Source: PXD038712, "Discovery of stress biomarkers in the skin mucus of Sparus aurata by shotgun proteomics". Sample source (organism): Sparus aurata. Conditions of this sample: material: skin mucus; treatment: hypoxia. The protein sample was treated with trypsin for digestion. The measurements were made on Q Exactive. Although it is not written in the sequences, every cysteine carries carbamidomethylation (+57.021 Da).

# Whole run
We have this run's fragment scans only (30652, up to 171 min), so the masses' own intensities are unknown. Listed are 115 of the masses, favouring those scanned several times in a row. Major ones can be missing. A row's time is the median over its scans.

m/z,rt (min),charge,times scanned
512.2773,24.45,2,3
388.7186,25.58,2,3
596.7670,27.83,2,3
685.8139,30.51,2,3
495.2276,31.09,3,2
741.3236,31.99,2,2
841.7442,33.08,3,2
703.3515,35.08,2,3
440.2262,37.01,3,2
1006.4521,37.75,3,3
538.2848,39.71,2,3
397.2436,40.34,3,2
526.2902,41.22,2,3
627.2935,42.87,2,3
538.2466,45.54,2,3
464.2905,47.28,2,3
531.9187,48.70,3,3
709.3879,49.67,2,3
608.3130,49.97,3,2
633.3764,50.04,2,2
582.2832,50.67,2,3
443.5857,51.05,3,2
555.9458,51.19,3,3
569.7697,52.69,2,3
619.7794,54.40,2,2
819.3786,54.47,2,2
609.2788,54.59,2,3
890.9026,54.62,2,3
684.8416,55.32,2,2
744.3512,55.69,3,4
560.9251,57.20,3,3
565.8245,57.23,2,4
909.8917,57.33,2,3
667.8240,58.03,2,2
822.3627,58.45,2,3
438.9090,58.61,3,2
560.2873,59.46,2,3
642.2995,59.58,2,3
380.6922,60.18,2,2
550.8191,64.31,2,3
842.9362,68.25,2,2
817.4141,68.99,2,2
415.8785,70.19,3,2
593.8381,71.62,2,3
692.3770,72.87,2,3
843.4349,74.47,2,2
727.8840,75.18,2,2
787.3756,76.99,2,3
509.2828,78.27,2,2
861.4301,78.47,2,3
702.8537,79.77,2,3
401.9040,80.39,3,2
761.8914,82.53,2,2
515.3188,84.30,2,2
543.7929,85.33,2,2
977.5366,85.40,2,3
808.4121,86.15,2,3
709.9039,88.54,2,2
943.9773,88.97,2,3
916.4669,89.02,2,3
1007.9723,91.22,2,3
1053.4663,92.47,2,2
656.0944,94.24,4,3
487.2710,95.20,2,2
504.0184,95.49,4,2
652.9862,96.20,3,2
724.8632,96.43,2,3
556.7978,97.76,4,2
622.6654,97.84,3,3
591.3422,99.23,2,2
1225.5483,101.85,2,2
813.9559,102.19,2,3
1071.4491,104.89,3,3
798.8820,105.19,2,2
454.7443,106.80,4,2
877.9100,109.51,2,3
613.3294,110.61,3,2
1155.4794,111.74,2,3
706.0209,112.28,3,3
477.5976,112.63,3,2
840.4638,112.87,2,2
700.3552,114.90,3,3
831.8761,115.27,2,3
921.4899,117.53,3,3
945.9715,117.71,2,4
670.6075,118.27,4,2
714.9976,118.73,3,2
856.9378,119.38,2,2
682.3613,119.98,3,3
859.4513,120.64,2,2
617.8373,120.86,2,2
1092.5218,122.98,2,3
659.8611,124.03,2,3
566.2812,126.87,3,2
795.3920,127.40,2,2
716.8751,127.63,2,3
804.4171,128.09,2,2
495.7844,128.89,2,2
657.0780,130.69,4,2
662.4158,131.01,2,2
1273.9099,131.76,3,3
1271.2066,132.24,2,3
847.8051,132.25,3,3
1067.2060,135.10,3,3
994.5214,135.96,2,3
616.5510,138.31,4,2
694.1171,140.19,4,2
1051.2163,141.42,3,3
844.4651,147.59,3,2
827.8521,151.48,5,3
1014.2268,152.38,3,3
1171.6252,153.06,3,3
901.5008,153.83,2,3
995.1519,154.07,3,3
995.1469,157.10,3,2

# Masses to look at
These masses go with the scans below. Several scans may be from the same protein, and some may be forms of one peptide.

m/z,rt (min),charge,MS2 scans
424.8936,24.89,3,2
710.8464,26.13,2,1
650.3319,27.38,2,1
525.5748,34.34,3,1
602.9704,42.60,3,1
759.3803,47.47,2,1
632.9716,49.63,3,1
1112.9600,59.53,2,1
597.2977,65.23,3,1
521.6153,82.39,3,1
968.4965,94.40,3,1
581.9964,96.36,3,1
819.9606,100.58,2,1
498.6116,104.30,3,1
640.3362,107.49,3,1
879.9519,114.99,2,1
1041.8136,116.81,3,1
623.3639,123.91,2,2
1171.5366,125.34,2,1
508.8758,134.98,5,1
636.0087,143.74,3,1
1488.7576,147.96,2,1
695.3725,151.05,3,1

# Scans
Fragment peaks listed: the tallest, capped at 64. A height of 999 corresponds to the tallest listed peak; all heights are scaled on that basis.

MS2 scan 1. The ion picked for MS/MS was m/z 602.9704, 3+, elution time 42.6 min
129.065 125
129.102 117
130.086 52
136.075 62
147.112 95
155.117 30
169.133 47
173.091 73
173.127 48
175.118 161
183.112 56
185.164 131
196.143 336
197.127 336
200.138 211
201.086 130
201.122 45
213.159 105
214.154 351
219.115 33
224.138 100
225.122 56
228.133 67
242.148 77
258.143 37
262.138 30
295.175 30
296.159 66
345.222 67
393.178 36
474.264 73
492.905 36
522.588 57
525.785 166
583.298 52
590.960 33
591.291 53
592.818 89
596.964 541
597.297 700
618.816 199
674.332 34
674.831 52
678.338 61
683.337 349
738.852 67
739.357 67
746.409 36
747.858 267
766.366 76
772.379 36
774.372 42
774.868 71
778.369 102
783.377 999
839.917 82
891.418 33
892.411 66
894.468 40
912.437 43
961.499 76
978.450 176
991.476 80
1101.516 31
Candidate: QIAEEADRKYEEVAR
Est. probability: 0.99
Runners-up: none close
From: Tropomyosin alpha-3 chain-like (LOC115581997, A0A671UX99)
Peak labels: Imm-Y = 136.075; int AE-CO = 173.091; y1 = 175.118; int AE = 201.086; a2 = 214.154; b2-H2O = 224.138; b2-NH3 = 225.122; b2 = 242.148; b3-H2O = 295.175; b3-NH3 = 296.159; y3 = 345.222; y4 = 474.264; y13+++ = 522.588; y8++ = 525.785; y9++ = 583.298; precursor-H2O+++ = 596.964; precursor-NH3+++ = 597.297; y10++ = 618.816; y11-H2O++ = 674.332; y11-H2O++ isotope = 674.831; y11++ = 683.337; y12-H2O++ = 738.852; y12-H2O++ isotope = 739.357; y12++ = 747.858; y6 = 766.366; y13-H2O++ = 774.372; y13-NH3++ = 774.868; y13++ = 783.377; y14++ = 839.917; y7 = 894.468

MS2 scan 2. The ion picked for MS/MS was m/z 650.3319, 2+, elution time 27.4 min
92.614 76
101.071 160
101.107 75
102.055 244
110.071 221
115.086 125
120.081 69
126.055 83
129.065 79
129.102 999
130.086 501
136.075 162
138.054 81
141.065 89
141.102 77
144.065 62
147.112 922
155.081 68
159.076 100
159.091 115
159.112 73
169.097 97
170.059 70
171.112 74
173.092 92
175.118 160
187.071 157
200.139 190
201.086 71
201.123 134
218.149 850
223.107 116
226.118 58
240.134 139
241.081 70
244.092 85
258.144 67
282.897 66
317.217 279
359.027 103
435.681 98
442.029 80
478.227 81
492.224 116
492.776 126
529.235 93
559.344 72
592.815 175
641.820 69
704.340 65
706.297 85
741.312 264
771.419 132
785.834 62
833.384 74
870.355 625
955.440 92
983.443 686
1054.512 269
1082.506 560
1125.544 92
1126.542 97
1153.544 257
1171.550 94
Candidate: DAEGRPDEIVAK
Est. probability: 0.99
Runners-up: none close
From: Ubiquitin carboxyl-terminal hydrolase 4 (usp4, A0A671VQB3)
Peak labels: Imm-K = 101.107; Imm-E = 102.055; y1-H2O = 129.102; y1-NH3 = 130.086; y1 = 147.112; a2 = 159.076; int VA = 171.112; int AE-CO = 173.092; b2 = 187.071; y2-H2O = 200.139; int AE = 201.086; y2-NH3 = 201.123; y2 = 218.149; y3 = 317.217; b8++ = 435.681; b9++ = 492.224; y9++ = 492.776; b5 = 529.235; y5 = 559.344; y11++ = 592.815; precursor-NH3++ = 641.820; b7 = 741.312; y7 = 771.419; b8 = 870.355; a9 = 955.440; b9 = 983.443; a10 = 1054.512; b10 = 1082.506; a11 = 1125.544; a11 isotope = 1126.542; b11 = 1153.544

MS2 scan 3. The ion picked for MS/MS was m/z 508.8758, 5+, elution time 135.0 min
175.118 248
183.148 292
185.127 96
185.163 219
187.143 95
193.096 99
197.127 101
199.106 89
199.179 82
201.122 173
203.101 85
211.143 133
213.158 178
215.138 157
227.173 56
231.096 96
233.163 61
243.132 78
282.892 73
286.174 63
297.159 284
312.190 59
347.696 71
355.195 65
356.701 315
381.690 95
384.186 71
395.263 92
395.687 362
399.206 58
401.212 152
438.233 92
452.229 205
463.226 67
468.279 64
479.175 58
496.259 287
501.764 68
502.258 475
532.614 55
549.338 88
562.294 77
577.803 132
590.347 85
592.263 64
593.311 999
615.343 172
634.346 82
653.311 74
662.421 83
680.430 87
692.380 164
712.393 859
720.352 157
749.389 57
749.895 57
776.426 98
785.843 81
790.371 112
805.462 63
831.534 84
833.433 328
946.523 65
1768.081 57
Candidate: IKLEGYELPTELPDHLVPPSHR
Est. probability: 0.99
Runners-up: none close
From: EH-domain containing 4 (ehd4, A0A671V8X3)
Peak labels: y1 = 175.118; y5++ = 297.159; int LPT = 312.190; y3 = 399.206; int LPDH = 463.226; int EGYE = 479.175; y4 = 496.259; int PDHLV = 562.294; y10++ = 577.803; y5 = 593.311; y11++ = 634.346; int PTELPD = 653.311; y6 = 692.380; y13++ = 749.389; y13++ isotope = 749.895; y7 = 805.462; b7 = 833.433; b8 = 946.523

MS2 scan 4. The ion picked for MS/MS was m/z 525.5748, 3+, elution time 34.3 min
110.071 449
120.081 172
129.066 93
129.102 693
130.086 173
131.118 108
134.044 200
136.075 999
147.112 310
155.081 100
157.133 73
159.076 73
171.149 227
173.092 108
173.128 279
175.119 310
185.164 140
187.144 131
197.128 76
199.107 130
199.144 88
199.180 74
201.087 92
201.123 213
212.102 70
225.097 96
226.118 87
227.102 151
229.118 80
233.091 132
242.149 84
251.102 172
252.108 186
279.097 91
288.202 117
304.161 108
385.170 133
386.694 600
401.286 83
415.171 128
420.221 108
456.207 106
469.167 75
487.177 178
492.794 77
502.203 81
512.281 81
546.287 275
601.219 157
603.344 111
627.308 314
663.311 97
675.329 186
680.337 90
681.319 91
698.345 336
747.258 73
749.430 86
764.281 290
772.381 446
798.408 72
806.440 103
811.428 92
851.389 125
Candidate: KNPTADALYNHSED
Est. probability: 0.99
Runners-up: none close
From: EH-domain containing 4 (ehd4, A0A671V8X3)
Peak labels: Imm-H = 110.071; y1 = 134.044; Imm-Y = 136.075; b2-NH3 = 226.118; int PTAD = 385.170; int YNH = 415.171; int PTADA = 456.207; y4-H2O = 469.167; y4 = 487.177; int YNHS = 502.203; b5 = 512.281; y5 = 601.219; b6 = 627.308; b7-H2O = 680.337; b7-NH3 = 681.319; b7 = 698.345; y6-NH3 = 747.258; y6 = 764.281; b8 = 811.428

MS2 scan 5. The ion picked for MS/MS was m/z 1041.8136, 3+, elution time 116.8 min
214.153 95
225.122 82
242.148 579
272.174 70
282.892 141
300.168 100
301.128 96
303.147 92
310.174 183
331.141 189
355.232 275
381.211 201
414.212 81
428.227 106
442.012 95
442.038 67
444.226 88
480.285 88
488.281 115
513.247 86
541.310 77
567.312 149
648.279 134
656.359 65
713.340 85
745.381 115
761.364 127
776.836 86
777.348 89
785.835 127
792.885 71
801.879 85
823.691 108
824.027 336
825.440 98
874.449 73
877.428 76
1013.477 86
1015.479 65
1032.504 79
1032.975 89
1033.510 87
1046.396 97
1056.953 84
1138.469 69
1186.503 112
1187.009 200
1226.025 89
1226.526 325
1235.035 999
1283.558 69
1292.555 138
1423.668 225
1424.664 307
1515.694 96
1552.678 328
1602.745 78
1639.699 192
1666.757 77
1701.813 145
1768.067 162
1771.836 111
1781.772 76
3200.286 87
Candidate: IQLWNPPYTDDDNQPGQQHMQELAER
Est. probability: 0.90
Runners-up: none close
From: Negative regulator of ubiquitin-like proteins 1 (nub1, A0A671Y8S4)
Peak labels: a2 = 214.153; b2-NH3 = 225.122; b2 = 242.148; b3 = 355.232; int LWN = 414.212; int QLW = 428.227; y4 = 488.281; b4 = 541.310; y6 = 745.381; y8 = 1013.477; y20++ = 1186.503; y20++ isotope = 1187.009; y21-H2O++ = 1226.025; y21-NH3++ = 1226.526; y21++ = 1235.035; y12 = 1423.668; y12 isotope = 1424.664

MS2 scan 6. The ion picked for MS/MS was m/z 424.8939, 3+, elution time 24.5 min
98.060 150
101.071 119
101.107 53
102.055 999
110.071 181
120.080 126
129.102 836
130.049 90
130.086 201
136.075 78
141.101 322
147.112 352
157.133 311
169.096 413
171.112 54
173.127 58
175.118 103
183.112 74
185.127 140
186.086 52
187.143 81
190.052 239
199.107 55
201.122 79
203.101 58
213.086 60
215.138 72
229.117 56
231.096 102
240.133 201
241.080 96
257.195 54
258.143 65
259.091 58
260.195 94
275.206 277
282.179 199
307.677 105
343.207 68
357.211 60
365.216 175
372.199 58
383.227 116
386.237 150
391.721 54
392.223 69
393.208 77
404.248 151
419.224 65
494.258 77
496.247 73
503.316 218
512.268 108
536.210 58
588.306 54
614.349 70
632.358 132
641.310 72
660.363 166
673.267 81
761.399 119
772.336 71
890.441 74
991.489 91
Candidate: PALTEEEVEKK
Est. probability: 0.99
Runners-up: none close
From: Eukaryotic translation initiation factor 4 gamma, 1a (EIF4G1, A0A671UT41)
Peak labels: Imm-K = 101.107; Imm-E = 102.055; y1-H2O = 129.102; y1-NH3 = 130.086; a2 = 141.101; y1 = 147.112; int AL-CO = 157.133; b2 = 169.096; int AL = 185.127; int LT-CO = 187.143; int EV-CO = 201.122; int TE-CO = 203.101; int TE-H2O = 213.086; int LT = 215.138; int EV = 229.117; int TE = 231.096; int EK-H2O = 240.133; int EE-H2O = 241.080; y2-H2O = 257.195; int EK = 258.143; int EE = 259.091; y2 = 275.206; b3 = 282.179; y5-H2O++ = 307.677; int VEK = 357.211; b4-H2O = 365.216; y6-H2O++ = 372.199; b4 = 383.227; y3-H2O = 386.237; y3 = 404.248; b5-H2O = 494.258; y8++ = 496.247; y4 = 503.316; b5 = 512.268; y10++ = 588.306; y5-H2O = 614.349; y5 = 632.358; b6 = 641.310; y6 = 761.399; y7 = 890.441; y8 = 991.489

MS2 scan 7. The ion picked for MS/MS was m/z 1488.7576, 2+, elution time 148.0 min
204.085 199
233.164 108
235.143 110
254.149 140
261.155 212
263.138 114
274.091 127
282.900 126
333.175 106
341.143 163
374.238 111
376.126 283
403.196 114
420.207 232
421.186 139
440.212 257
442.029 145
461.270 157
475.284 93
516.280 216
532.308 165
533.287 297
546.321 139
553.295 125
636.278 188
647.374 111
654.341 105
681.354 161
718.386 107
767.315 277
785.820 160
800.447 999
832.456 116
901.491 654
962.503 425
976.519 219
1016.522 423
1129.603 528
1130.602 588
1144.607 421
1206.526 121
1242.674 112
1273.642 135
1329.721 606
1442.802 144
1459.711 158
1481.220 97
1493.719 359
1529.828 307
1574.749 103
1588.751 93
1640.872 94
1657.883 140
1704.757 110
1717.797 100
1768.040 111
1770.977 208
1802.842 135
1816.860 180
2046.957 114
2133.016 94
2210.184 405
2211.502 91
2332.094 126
Candidate: FICSQMPNEVLQSISIIDTPGILSGEK
Est. probability: 0.99
Runners-up: none close
From: EH-domain containing 4 (ehd4, A0A671V8X3)
Peak labels: a2 = 233.164; b2 = 261.155; y3 = 333.175; int PNE = 341.143; int CSQ = 376.126; y4 = 420.207; b3 = 421.186; int PNEV = 440.212; y5 = 533.287; int PNEVL = 553.295; b5 = 636.278; int PNEVLQ = 681.354; b6 = 767.315; y8 = 800.447; y9 = 901.491; y10 = 1016.522; y11 = 1129.603; y11 isotope = 1130.602; b10 = 1206.526; y12 = 1242.674; y13 = 1329.721; y14 = 1442.802; y15 = 1529.828; y16-NH3 = 1640.872; y16 = 1657.883; b15-NH3 = 1717.797; y17 = 1770.977; y21 = 2210.184

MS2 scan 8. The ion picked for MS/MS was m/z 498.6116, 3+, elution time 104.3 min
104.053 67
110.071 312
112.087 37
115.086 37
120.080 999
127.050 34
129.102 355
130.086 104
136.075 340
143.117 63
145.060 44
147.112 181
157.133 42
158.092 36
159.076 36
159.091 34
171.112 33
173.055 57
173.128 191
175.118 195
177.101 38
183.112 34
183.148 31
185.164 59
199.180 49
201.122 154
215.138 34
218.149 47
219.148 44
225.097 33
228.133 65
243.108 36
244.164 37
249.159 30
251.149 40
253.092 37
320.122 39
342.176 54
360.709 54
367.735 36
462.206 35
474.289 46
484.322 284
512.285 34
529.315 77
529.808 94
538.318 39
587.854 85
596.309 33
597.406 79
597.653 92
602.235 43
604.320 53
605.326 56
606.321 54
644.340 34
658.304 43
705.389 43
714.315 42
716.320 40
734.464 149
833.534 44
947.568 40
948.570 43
Candidate: DGFVQNVHIPIVR
Est. probability: 0.99
Runners-up: none close
From: Cleavage and polyadenylation specificity factor subunit 1 (CPSF1, A0A671UN50)
Peak labels: Imm-H = 110.071; Imm-R-NH3 = 112.087; Imm-F = 120.080; a2 = 145.060; y1-NH3 = 158.092; b2 = 173.055; y1 = 175.118; int VQ = 228.133; int QN = 243.108; int HI = 251.149; b3 = 320.122; int VQN = 342.176; y6++ = 367.735; y8++ = 474.289; y4 = 484.322; y9-NH3++ = 529.808; y9++ = 538.318; y10++ = 587.854; y5 = 597.406; y6 = 734.464; y7 = 833.534; y8 = 947.568; y8 isotope = 948.570

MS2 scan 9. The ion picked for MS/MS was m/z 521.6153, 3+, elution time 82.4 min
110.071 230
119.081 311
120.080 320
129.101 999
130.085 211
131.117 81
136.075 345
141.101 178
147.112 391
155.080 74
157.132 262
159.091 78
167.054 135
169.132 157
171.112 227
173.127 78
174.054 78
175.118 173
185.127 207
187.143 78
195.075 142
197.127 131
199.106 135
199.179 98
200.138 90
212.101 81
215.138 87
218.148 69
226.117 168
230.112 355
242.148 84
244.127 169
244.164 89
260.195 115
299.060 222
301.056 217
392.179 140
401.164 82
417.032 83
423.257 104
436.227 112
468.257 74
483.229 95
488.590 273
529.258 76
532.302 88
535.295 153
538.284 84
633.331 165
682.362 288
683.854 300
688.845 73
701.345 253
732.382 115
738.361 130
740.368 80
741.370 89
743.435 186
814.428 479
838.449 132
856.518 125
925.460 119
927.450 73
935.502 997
Candidate: VPTSDKPGVFVNFR
Est. probability: 0.99
Runners-up: none close
From: Eukaryotic translation initiation factor 4 gamma, 1a (EIF4G1, A0A671UT41)
Peak labels: Imm-F = 120.080; a2 = 169.132; y1 = 175.118; b2 = 197.127; int PTSD = 401.164; y3 = 436.227; y8++ = 468.257; y13+++ = 488.590; int PTSDK = 529.258; y9++ = 532.302; y4 = 535.295; y11++ = 633.331; y5 = 682.362; y12++ = 683.854; y13++ = 732.382; y7 = 838.449; y8 = 935.502

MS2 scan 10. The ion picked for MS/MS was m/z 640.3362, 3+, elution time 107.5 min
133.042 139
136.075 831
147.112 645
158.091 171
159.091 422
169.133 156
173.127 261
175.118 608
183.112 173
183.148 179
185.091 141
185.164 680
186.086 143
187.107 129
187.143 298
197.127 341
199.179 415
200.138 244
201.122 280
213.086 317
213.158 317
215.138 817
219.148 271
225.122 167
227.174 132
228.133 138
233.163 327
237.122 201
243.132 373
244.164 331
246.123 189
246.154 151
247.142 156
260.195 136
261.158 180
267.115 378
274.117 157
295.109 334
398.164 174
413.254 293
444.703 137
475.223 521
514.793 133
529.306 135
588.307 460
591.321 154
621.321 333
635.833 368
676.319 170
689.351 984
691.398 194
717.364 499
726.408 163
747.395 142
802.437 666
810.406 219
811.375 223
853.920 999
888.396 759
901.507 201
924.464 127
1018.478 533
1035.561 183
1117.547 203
Candidate: LVSWYGCLDGQRPIVR
Est. probability: 0.90
Runners-up: none close
From: Ubiquitin carboxyl-terminal hydrolase 4 (usp4, A0A671VQB3)
Peak labels: Imm-C(cam) = 133.042; Imm-Y = 136.075; y1-NH3 = 158.091; Imm-W = 159.091; y1 = 175.118; a2 = 185.164; b2 = 213.158; y7++ = 413.254; y11++ = 635.833; y12++ = 717.364; y13++ = 810.406; y14++ = 853.920

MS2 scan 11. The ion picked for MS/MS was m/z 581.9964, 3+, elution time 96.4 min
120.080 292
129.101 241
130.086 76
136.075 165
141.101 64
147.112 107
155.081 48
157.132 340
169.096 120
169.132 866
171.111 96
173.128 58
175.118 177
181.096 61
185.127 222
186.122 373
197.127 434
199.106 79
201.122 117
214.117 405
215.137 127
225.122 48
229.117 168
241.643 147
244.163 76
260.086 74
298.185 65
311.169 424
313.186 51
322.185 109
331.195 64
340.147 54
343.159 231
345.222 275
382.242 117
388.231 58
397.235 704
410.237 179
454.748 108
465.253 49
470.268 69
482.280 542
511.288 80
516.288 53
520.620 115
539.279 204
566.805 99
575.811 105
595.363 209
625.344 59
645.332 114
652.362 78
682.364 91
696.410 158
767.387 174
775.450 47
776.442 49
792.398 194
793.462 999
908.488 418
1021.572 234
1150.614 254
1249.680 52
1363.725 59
Candidate: LSKDPEAPIPHALSLR
Est. probability: 0.90
Runners-up: none close
From: Semaphorin 6Cb (SEMA6C, A0A671VFN5)
Peak labels: a2 = 173.128; y1 = 175.118; b2 = 201.122; int HAL = 322.185; y7-H2O++ = 388.231; y7++ = 397.235; int PIPHA = 516.288; y6 = 696.410; y7-H2O = 775.450; y7-NH3 = 776.442; y7 = 793.462

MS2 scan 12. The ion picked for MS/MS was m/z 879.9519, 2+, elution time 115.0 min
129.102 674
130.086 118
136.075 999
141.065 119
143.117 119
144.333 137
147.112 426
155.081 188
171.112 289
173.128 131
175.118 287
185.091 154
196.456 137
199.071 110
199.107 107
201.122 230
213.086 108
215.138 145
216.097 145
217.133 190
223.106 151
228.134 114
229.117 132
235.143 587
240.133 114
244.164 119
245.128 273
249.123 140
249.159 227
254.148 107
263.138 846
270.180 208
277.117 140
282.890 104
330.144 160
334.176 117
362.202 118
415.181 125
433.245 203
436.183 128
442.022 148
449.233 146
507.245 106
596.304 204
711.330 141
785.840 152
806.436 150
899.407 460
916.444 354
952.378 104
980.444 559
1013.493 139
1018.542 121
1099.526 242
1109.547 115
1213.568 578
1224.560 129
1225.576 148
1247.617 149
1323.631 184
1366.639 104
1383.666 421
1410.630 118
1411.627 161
Candidate: VYIGINSLSTDFSSQK
Est. probability: 0.99
Runners-up: none close
From: Grainyhead like transcription factor 3 (GRHL3, A0A671V9E5)
Peak labels: y1-H2O = 129.102; y1-NH3 = 130.086; Imm-Y = 136.075; int IG-CO = 143.117; y1 = 147.112; int IG = 171.112; int SL-CO = 173.128; int SL = 201.122; int SQ = 216.097; int IN = 228.134; a2 = 235.143; b2-H2O = 245.128; b2 = 263.138; int YIG = 334.176; y3 = 362.202; b4 = 433.245; y4 = 449.233; y5 = 596.304; y6 = 711.330; y8 = 899.407; y10 = 1099.526; y11 = 1213.568; y13-NH3 = 1366.639; y13 = 1383.666

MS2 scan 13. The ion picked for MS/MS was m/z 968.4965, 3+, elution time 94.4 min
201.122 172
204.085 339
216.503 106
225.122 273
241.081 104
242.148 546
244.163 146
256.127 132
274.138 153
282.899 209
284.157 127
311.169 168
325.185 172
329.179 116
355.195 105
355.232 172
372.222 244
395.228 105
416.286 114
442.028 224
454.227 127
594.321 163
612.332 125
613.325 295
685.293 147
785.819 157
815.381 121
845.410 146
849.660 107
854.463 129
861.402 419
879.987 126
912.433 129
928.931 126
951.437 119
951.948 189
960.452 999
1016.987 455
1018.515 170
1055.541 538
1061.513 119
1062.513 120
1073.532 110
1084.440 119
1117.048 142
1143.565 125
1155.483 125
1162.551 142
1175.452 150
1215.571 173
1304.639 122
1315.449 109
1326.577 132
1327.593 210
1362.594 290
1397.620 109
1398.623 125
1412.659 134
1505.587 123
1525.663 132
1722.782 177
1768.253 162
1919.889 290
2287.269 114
Candidate: IQLTNTSLLPTPVQASSAEHSDGPSPQK
Est. probability: 0.90
Runners-up: none close
From: Caspase-8-like (LOC115573422, A0A671TW45)
Peak labels: int SL = 201.122; b2-NH3 = 225.122; b2 = 242.148; int LTN-H2O = 311.169; int PVQ = 325.185; int LTN = 329.179; y3-NH3 = 355.195; b3 = 355.232; y3 = 372.222; int PTPV = 395.228; int PTPVQA = 594.321; y6 = 613.325; y8 = 815.381; b8-NH3 = 854.463; y17++ = 861.402; y19-H2O++ = 951.437; y19-NH3++ = 951.948; y19++ = 960.452; y20++ = 1016.987; y21++ = 1073.532; y22++ = 1117.048; y13 = 1326.577; y14 = 1397.620; y14 isotope = 1398.623; y15 = 1525.663; y19 = 1919.889

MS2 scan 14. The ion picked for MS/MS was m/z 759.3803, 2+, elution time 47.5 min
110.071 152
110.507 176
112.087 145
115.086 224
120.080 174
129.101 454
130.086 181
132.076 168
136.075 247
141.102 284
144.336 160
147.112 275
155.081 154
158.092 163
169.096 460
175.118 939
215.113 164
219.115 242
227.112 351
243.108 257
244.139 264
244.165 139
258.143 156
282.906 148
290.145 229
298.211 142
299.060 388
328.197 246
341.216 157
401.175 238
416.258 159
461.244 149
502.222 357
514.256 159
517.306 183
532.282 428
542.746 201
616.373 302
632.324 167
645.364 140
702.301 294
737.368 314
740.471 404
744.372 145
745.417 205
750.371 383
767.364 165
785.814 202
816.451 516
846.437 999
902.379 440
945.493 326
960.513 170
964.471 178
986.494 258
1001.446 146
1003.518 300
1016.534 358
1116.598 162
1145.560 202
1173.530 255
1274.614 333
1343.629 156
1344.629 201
Candidate: SREEAEAEVTALGR
Est. probability: 0.99
Runners-up: none close
From: Tropomyosin alpha-3 chain-like (LOC115581997, A0A671UX99)
Peak labels: Imm-R-NH3 = 112.087; y1-NH3 = 158.092; y1 = 175.118; y2-NH3 = 215.113; b2-NH3 = 227.112; b2 = 244.139; y3-NH3 = 328.197; y4 = 416.258; b4 = 502.222; y5 = 517.306; b10-H2O++ = 542.746; y6 = 616.373; b6 = 702.301; y7 = 745.417; precursor-H2O++ = 750.371; y8 = 816.451; b8 = 902.379; y9 = 945.493; b9 = 1001.446; y10 = 1016.534; b11 = 1173.530; y12 = 1274.614; b13 = 1343.629; b13 isotope = 1344.629

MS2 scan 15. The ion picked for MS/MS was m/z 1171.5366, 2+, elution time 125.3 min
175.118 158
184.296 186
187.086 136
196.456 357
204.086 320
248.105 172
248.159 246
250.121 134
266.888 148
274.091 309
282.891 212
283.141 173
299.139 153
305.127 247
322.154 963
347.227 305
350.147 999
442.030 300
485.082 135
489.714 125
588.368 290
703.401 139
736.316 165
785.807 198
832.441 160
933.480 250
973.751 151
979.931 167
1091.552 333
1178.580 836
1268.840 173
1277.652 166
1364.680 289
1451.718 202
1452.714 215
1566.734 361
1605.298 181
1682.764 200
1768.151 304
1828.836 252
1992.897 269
Candidate: WYYFDDSSVSSATEDQIVTK selected as M+1
Est. probability: 0.99
Runners-up: none close
From: Ubiquitin carboxyl-terminal hydrolase 4 (usp4, A0A671VQB3)
Peak labels: y2 = 248.159; a2 = 322.154; y3 = 347.227; b2 = 350.147; y5 = 588.368; y6 = 703.401; y7 = 832.441; y8 = 933.480; y10 = 1091.552; y11 = 1178.580; y12 = 1277.652; y13 = 1364.680; y14 = 1451.718; y14 isotope = 1452.714; y15 = 1566.734; y17 = 1828.836

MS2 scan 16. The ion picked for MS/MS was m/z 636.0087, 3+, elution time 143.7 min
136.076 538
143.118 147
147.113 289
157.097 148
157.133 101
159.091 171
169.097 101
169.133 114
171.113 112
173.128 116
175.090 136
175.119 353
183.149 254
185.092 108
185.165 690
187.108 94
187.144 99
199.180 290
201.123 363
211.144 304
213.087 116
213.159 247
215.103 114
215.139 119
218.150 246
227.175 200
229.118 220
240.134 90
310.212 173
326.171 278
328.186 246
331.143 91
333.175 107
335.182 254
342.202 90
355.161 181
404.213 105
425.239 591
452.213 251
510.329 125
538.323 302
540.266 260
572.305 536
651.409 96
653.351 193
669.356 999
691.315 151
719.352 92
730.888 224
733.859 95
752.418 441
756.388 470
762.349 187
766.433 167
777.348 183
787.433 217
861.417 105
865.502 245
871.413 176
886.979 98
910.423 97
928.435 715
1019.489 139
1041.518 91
Candidate: IVDPLVDLLGDSPPAADAK
Est. probability: 0.99
Runners-up: none close
From: Sorting nexin-1 (SNX1, A0A671VPE9)
Peak labels: int LG-CO = 143.118; y1 = 147.113; int SP-CO = 157.097; int PA = 169.097; int LG = 171.113; int PL-CO = 183.149; int SP = 185.092; a2 = 185.165; int VD-CO = 187.108; int LL-CO = 199.180; y2-NH3 = 201.123; int PL = 211.144; int DP = 213.087; b2 = 213.159; int VD = 215.103; y2 = 218.150; int LL = 227.175; int DL = 229.118; int PAA = 240.134; int PLV = 310.212; int DPL = 326.171; b3 = 328.186; y3 = 333.175; y7++ = 335.182; int DLL = 342.202; int PAAD = 355.161; y4 = 404.213; b4 = 425.239; int PPAAD = 452.213; a5 = 510.329; b5 = 538.323; y6 = 572.305; int PLVDLL = 651.409; y7 = 669.356; b7 = 752.418; y8 = 756.388; b8 = 865.502; y9 = 871.413; y10-H2O = 910.423; y10 = 928.435; y11 = 1041.518

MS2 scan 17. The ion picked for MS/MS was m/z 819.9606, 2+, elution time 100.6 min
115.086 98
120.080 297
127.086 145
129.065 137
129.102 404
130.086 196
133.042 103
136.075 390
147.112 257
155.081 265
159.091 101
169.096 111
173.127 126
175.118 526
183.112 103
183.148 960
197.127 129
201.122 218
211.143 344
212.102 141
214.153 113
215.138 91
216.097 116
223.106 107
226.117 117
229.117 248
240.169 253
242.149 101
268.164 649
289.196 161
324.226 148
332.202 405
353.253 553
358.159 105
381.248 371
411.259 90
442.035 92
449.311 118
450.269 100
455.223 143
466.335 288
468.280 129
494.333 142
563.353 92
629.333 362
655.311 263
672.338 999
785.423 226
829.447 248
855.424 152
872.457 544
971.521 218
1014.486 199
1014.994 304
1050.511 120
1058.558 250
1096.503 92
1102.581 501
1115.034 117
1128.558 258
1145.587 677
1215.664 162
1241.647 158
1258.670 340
Candidate: LGPILSSVSIPQDR[+0.9840]R
Est. probability: 0.90
Runners-up: none close
From: V-rel avian reticuloendotheliosis viral oncogene homolog A (rela, A0A671TMQ7)
Peak labels: int GP-CO = 127.086; int GP = 155.081; int LS-CO = 173.127; y1 = 175.118; int LS-H2O = 183.112; int PI-CO = 183.148; int LS = 201.122; int PI = 211.143; int PQ = 226.117; a3 = 240.169; b3 = 268.164; int PIL = 324.226; y2 = 332.202; a4 = 353.253; b4 = 381.248; int PILS = 411.259; a5 = 466.335; b5 = 494.333; b6-H2O = 563.353; y5-NH3 = 655.311; y5 = 672.338; y6 = 785.423; y7-NH3 = 855.424; y7 = 872.457; y8 = 971.521; y9 = 1058.558; y10-NH3 = 1128.558; y10 = 1145.587; y11-NH3 = 1241.647; y11 = 1258.670

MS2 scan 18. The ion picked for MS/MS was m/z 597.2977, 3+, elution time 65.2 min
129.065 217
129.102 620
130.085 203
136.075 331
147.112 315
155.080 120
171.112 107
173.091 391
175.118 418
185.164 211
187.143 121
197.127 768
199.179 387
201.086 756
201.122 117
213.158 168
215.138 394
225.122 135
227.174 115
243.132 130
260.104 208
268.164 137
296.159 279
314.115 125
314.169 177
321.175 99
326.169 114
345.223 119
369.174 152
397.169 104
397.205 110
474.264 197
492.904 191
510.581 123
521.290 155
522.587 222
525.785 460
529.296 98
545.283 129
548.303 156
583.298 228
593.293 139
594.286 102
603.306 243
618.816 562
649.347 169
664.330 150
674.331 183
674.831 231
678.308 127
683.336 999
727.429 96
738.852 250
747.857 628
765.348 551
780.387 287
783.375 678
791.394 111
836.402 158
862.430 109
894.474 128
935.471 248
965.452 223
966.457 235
Compared with scan 1, the neutral mass is about 17.02 Da lighter. Shared peaks include scan 1's y4, y8++, y9++, y10++, y11++, y12++, y13++ and y13+++.
Candidate: [-17.0265]-QIAEEADRKYEEVAR
Est. probability: 0.99
Runners-up: none close
From: Tropomyosin alpha-3 chain-like (LOC115581997, A0A671UX99)
Peak labels: Imm-Y = 136.075; int VA = 171.112; int AE-CO = 173.091; y1 = 175.118; a2 = 197.127; int AE = 201.086; b2 = 225.122; a3 = 268.164; b3 = 296.159; int IAE = 314.169; y3 = 345.223; y4 = 474.264; y13+++ = 522.587; y8++ = 525.785; y9++ = 583.298; b10++ = 594.286; y5 = 603.306; y10++ = 618.816; y11-H2O++ = 674.331; y11-NH3++ = 674.831; y11++ = 683.336; y12-H2O++ = 738.852; y12++ = 747.857; y13++ = 783.375

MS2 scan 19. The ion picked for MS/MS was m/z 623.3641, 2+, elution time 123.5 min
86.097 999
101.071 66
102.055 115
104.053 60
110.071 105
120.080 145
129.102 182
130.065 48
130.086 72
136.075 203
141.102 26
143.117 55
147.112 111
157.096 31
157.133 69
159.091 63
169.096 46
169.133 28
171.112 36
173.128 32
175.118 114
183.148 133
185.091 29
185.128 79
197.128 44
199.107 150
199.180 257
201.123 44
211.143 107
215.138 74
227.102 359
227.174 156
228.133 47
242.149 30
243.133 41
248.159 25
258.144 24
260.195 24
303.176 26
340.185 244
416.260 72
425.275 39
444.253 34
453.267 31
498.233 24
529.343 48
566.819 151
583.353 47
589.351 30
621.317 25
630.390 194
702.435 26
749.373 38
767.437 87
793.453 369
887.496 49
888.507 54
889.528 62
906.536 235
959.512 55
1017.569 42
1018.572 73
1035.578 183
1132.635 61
Candidate: LPEIYTILQR
Est. probability: 0.99
Runners-up: none close
From: EH-domain containing 4 (ehd4, A0A671V8X3)
Peak labels: Imm-L/I = 86.097; Imm-Q = 101.071; Imm-E = 102.055; Imm-Y = 136.075; y1 = 175.118; a2 = 183.148; int TI-H2O = 197.128; int PE-CO = 199.107; int IL-CO = 199.180; b2 = 211.143; int TI = 215.138; int PE = 227.102; int IL = 227.174; int LQ = 242.149; int EI = 243.133; y2 = 303.176; b3 = 340.185; y3 = 416.260; a4 = 425.275; b4 = 453.267; y4 = 529.343; y9++ = 566.819; y5 = 630.390; y6 = 793.453; y7 = 906.536; y8-H2O = 1017.569; y8 = 1035.578; y9 = 1132.635

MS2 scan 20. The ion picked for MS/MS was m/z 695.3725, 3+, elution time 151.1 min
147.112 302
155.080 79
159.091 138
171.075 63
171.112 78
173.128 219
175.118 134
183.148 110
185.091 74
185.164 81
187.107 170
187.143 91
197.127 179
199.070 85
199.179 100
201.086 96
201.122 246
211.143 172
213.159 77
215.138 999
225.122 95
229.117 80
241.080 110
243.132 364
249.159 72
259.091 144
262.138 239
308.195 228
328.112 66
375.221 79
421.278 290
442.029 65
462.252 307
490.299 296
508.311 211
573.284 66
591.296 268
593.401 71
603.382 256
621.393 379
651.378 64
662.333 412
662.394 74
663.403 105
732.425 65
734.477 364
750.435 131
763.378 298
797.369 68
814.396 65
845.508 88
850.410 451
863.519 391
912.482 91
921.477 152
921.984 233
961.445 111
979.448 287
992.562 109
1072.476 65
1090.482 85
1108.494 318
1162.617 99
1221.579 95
Candidate: EIPPLLSILEESTAESLDK
Est. probability: 0.99
Runners-up: none close
From: Maestro heat-like repeat family member 1 (mroh1, A0A671WT89)
Peak labels: y1 = 147.112; int LS-CO = 173.128; int IP-CO = 183.148; int AE = 201.086; int LS = 201.122; int IP = 211.143; a2 = 215.138; b2-H2O = 225.122; int LD = 229.117; int EE-H2O = 241.080; b2 = 243.132; int EE = 259.091; y2 = 262.138; int IPP = 308.195; y3 = 375.221; int IPPL = 421.278; y4 = 462.252; int PPLLS = 508.311; y5-H2O = 573.284; y5 = 591.296; int PPLLSI = 621.393; y6 = 662.333; b6 = 663.403; b7-H2O = 732.425; b7 = 750.435; y7 = 763.378; b8-H2O = 845.508; y8 = 850.410; b8 = 863.519; y17-H2O++ = 912.482; y17++ = 921.477; y17++ isotope = 921.984; y9-H2O = 961.445; y9 = 979.448; y10-H2O = 1090.482; y10 = 1108.494; y11 = 1221.579

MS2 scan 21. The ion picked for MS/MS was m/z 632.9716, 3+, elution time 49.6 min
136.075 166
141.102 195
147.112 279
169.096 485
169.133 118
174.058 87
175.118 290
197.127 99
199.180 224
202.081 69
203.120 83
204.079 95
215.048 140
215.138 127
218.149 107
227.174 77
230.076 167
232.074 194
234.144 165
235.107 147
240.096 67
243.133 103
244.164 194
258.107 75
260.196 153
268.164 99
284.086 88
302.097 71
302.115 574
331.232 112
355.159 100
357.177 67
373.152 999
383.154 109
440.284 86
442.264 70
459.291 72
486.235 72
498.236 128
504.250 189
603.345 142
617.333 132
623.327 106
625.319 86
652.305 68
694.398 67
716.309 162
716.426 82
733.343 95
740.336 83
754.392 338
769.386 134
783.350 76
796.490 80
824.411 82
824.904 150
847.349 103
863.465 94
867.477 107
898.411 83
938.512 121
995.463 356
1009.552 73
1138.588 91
Candidate: ACQGDVQEAAIHISNQR
Est. probability: 0.99
Runners-up: none close
From: Negative regulator of ubiquitin-like proteins 1 (nub1, A0A671Y8S4)
Peak labels: y1 = 175.118; a2 = 204.079; b2 = 232.074; int VQE = 357.177; y4-H2O = 486.235; y4 = 504.250; y5 = 617.333; y11-NH3++ = 625.319; y6 = 754.392; y14++ = 769.386; y15-H2O++ = 824.411; y15-NH3++ = 824.904; y7 = 867.477; y8 = 938.512; y9 = 1009.552; y10 = 1138.588

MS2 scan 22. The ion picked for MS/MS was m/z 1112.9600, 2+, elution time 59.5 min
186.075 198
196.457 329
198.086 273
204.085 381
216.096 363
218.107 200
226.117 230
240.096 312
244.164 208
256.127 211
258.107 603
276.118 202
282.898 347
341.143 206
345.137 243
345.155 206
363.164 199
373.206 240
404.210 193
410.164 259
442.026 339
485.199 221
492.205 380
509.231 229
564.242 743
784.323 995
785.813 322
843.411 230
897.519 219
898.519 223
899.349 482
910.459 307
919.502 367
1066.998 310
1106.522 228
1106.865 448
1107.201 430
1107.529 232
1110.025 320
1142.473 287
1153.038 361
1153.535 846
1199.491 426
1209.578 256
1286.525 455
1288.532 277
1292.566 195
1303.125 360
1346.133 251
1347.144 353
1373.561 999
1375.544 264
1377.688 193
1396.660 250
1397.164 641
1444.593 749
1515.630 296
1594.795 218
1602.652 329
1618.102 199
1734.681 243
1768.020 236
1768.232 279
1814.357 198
Candidate: FSQEMSAASSGGSVDGYCAGEK
Est. probability: 0.99
Runners-up: none close
From: Pyridoxal-dependent decarboxylase domain-containing protein 1 (PDXDC1, A0A671V460)
Peak labels: int AGE-H2O = 240.096; int AGE = 258.107; int SQE = 345.137; b3-H2O = 345.155; b3 = 363.164; y4 = 404.210; b4 = 492.205; y5 = 564.242; y7 = 784.323; y8 = 899.349; y11 = 1142.473; y12 = 1199.491; y13 = 1286.525; y14 = 1373.561; y15 = 1444.593; y16 = 1515.630; y17 = 1602.652

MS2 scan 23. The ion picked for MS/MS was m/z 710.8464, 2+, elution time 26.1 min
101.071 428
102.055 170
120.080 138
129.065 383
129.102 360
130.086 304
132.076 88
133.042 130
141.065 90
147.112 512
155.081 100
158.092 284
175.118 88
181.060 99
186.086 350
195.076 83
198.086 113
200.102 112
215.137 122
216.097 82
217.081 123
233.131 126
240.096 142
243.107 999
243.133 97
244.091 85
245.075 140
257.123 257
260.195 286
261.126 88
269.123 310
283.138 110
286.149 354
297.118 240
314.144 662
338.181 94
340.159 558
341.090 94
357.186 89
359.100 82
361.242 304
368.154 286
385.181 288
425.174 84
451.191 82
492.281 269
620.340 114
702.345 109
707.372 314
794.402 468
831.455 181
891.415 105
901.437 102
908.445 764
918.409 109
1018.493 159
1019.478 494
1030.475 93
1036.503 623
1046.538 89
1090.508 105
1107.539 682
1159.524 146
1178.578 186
Candidate: GANAAQNSSQMTLK
Est. probability: 0.99
Runners-up: none close
From: Zgc:158403 (zgc:158403, A0A671XXT1)
Peak labels: a2 = 101.071; b2 = 129.065; y1-H2O = 129.102; y1-NH3 = 130.086; y1 = 147.112; int AN-CO = 158.092; int AN = 186.086; int SQ-H2O = 198.086; int AQ = 200.102; int TL = 215.137; int SQ = 216.097; b3 = 243.107; int ANA = 257.123; y2 = 260.195; a4 = 286.149; b4-NH3 = 297.118; b4 = 314.144; a5 = 357.186; y3 = 361.242; b5-NH3 = 368.154; b5 = 385.181; y4 = 492.281; y5 = 620.340; y6 = 707.372; y7 = 794.402; y8-NH3 = 891.415; y8 = 908.445; y9-H2O = 1018.493; y9-NH3 = 1019.478; y9 = 1036.503; y10-NH3 = 1090.508; y10 = 1107.539; y11 = 1178.578

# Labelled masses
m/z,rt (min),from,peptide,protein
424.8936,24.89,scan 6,PALTEEEVEKK,EIF4G1
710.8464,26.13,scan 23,GANAAQNSSQMTLK,Zgc:158403 (A0A671XXT1)
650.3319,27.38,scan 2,DAEGRPDEIVAK,usp4
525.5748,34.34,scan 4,KNPTADALYNHSED,ehd4
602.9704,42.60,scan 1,QIAEEADRKYEEVAR,Tropomyosin alpha-3 chain-like (A0A671UX99)
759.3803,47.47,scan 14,SREEAEAEVTALGR,Tropomyosin alpha-3 chain-like (A0A671UX99)
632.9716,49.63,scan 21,ACQGDVQEAAIHISNQR,nub1
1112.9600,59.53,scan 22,FSQEMSAASSGGSVDGYCAGEK,PDXDC1
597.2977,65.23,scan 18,[-17.0265]-QIAEEADRKYEEVAR,Tropomyosin alpha-3 chain-like (A0A671UX99)
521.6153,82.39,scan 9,VPTSDKPGVFVNFR,EIF4G1
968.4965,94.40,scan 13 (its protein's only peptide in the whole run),IQLTNTSLLPTPVQASSAEHSDGPSPQK,Caspase-8-like (A0A671TW45) (rests on one peptide)
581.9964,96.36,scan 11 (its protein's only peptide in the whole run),LSKDPEAPIPHALSLR,SEMA6C (rests on one peptide)
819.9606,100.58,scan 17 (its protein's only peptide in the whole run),LGPILSSVSIPQDR[+0.9840]R,rela (rests on one peptide)
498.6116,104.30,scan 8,DGFVQNVHIPIVR,CPSF1
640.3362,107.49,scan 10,LVSWYGCLDGQRPIVR,usp4
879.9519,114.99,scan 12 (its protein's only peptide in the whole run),VYIGINSLSTDFSSQK,GRHL3 (rests on one peptide)
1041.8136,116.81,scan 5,IQLWNPPYTDDDNQPGQQHMQELAER,nub1
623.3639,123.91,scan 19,LPEIYTILQR,ehd4
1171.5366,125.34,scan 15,WYYFDDSSVSSATEDQIVTK selected as M+1,usp4
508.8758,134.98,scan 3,IKLEGYELPTELPDHLVPPSHR,ehd4
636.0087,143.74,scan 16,IVDPLVDLLGDSPPAADAK,SNX1
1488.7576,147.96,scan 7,FICSQMPNEVLQSISIIDTPGILSGEK,ehd4
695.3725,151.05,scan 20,EIPPLLSILEESTAESLDK,mroh1

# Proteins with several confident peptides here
- Scans 1, 14 and 18: 2 peptides of Tropomyosin alpha-3 chain-like (LOC115581997, A0A671UX99). These scans cover residues 42-55 and 118-132 of its 249 residues.
- Scans 2, 10 and 15: 3 peptides of Ubiquitin carboxyl-terminal hydrolase 4 (usp4, A0A671VQB3). These scans cover residues 121-136, 441-452 and 959-978 of its 1016 residues.
- Scans 3, 4, 7 and 19: 4 peptides of EH-domain containing 4 (ehd4, A0A671V8X3). These scans cover residues 137-163, 336-345 and 511-546 of its 546 residues.
- Scans 5 and 21: 2 peptides of Negative regulator of ubiquitin-like proteins 1 (nub1, A0A671Y8S4). These scans cover residues 20-45 and 393-409 of its 600 residues.
- Scans 6 and 9: 2 peptides of Eukaryotic translation initiation factor 4 gamma, 1a (EIF4G1, A0A671UT41). These scans cover residues 955-968 and 1424-1434 of its 1791 residues.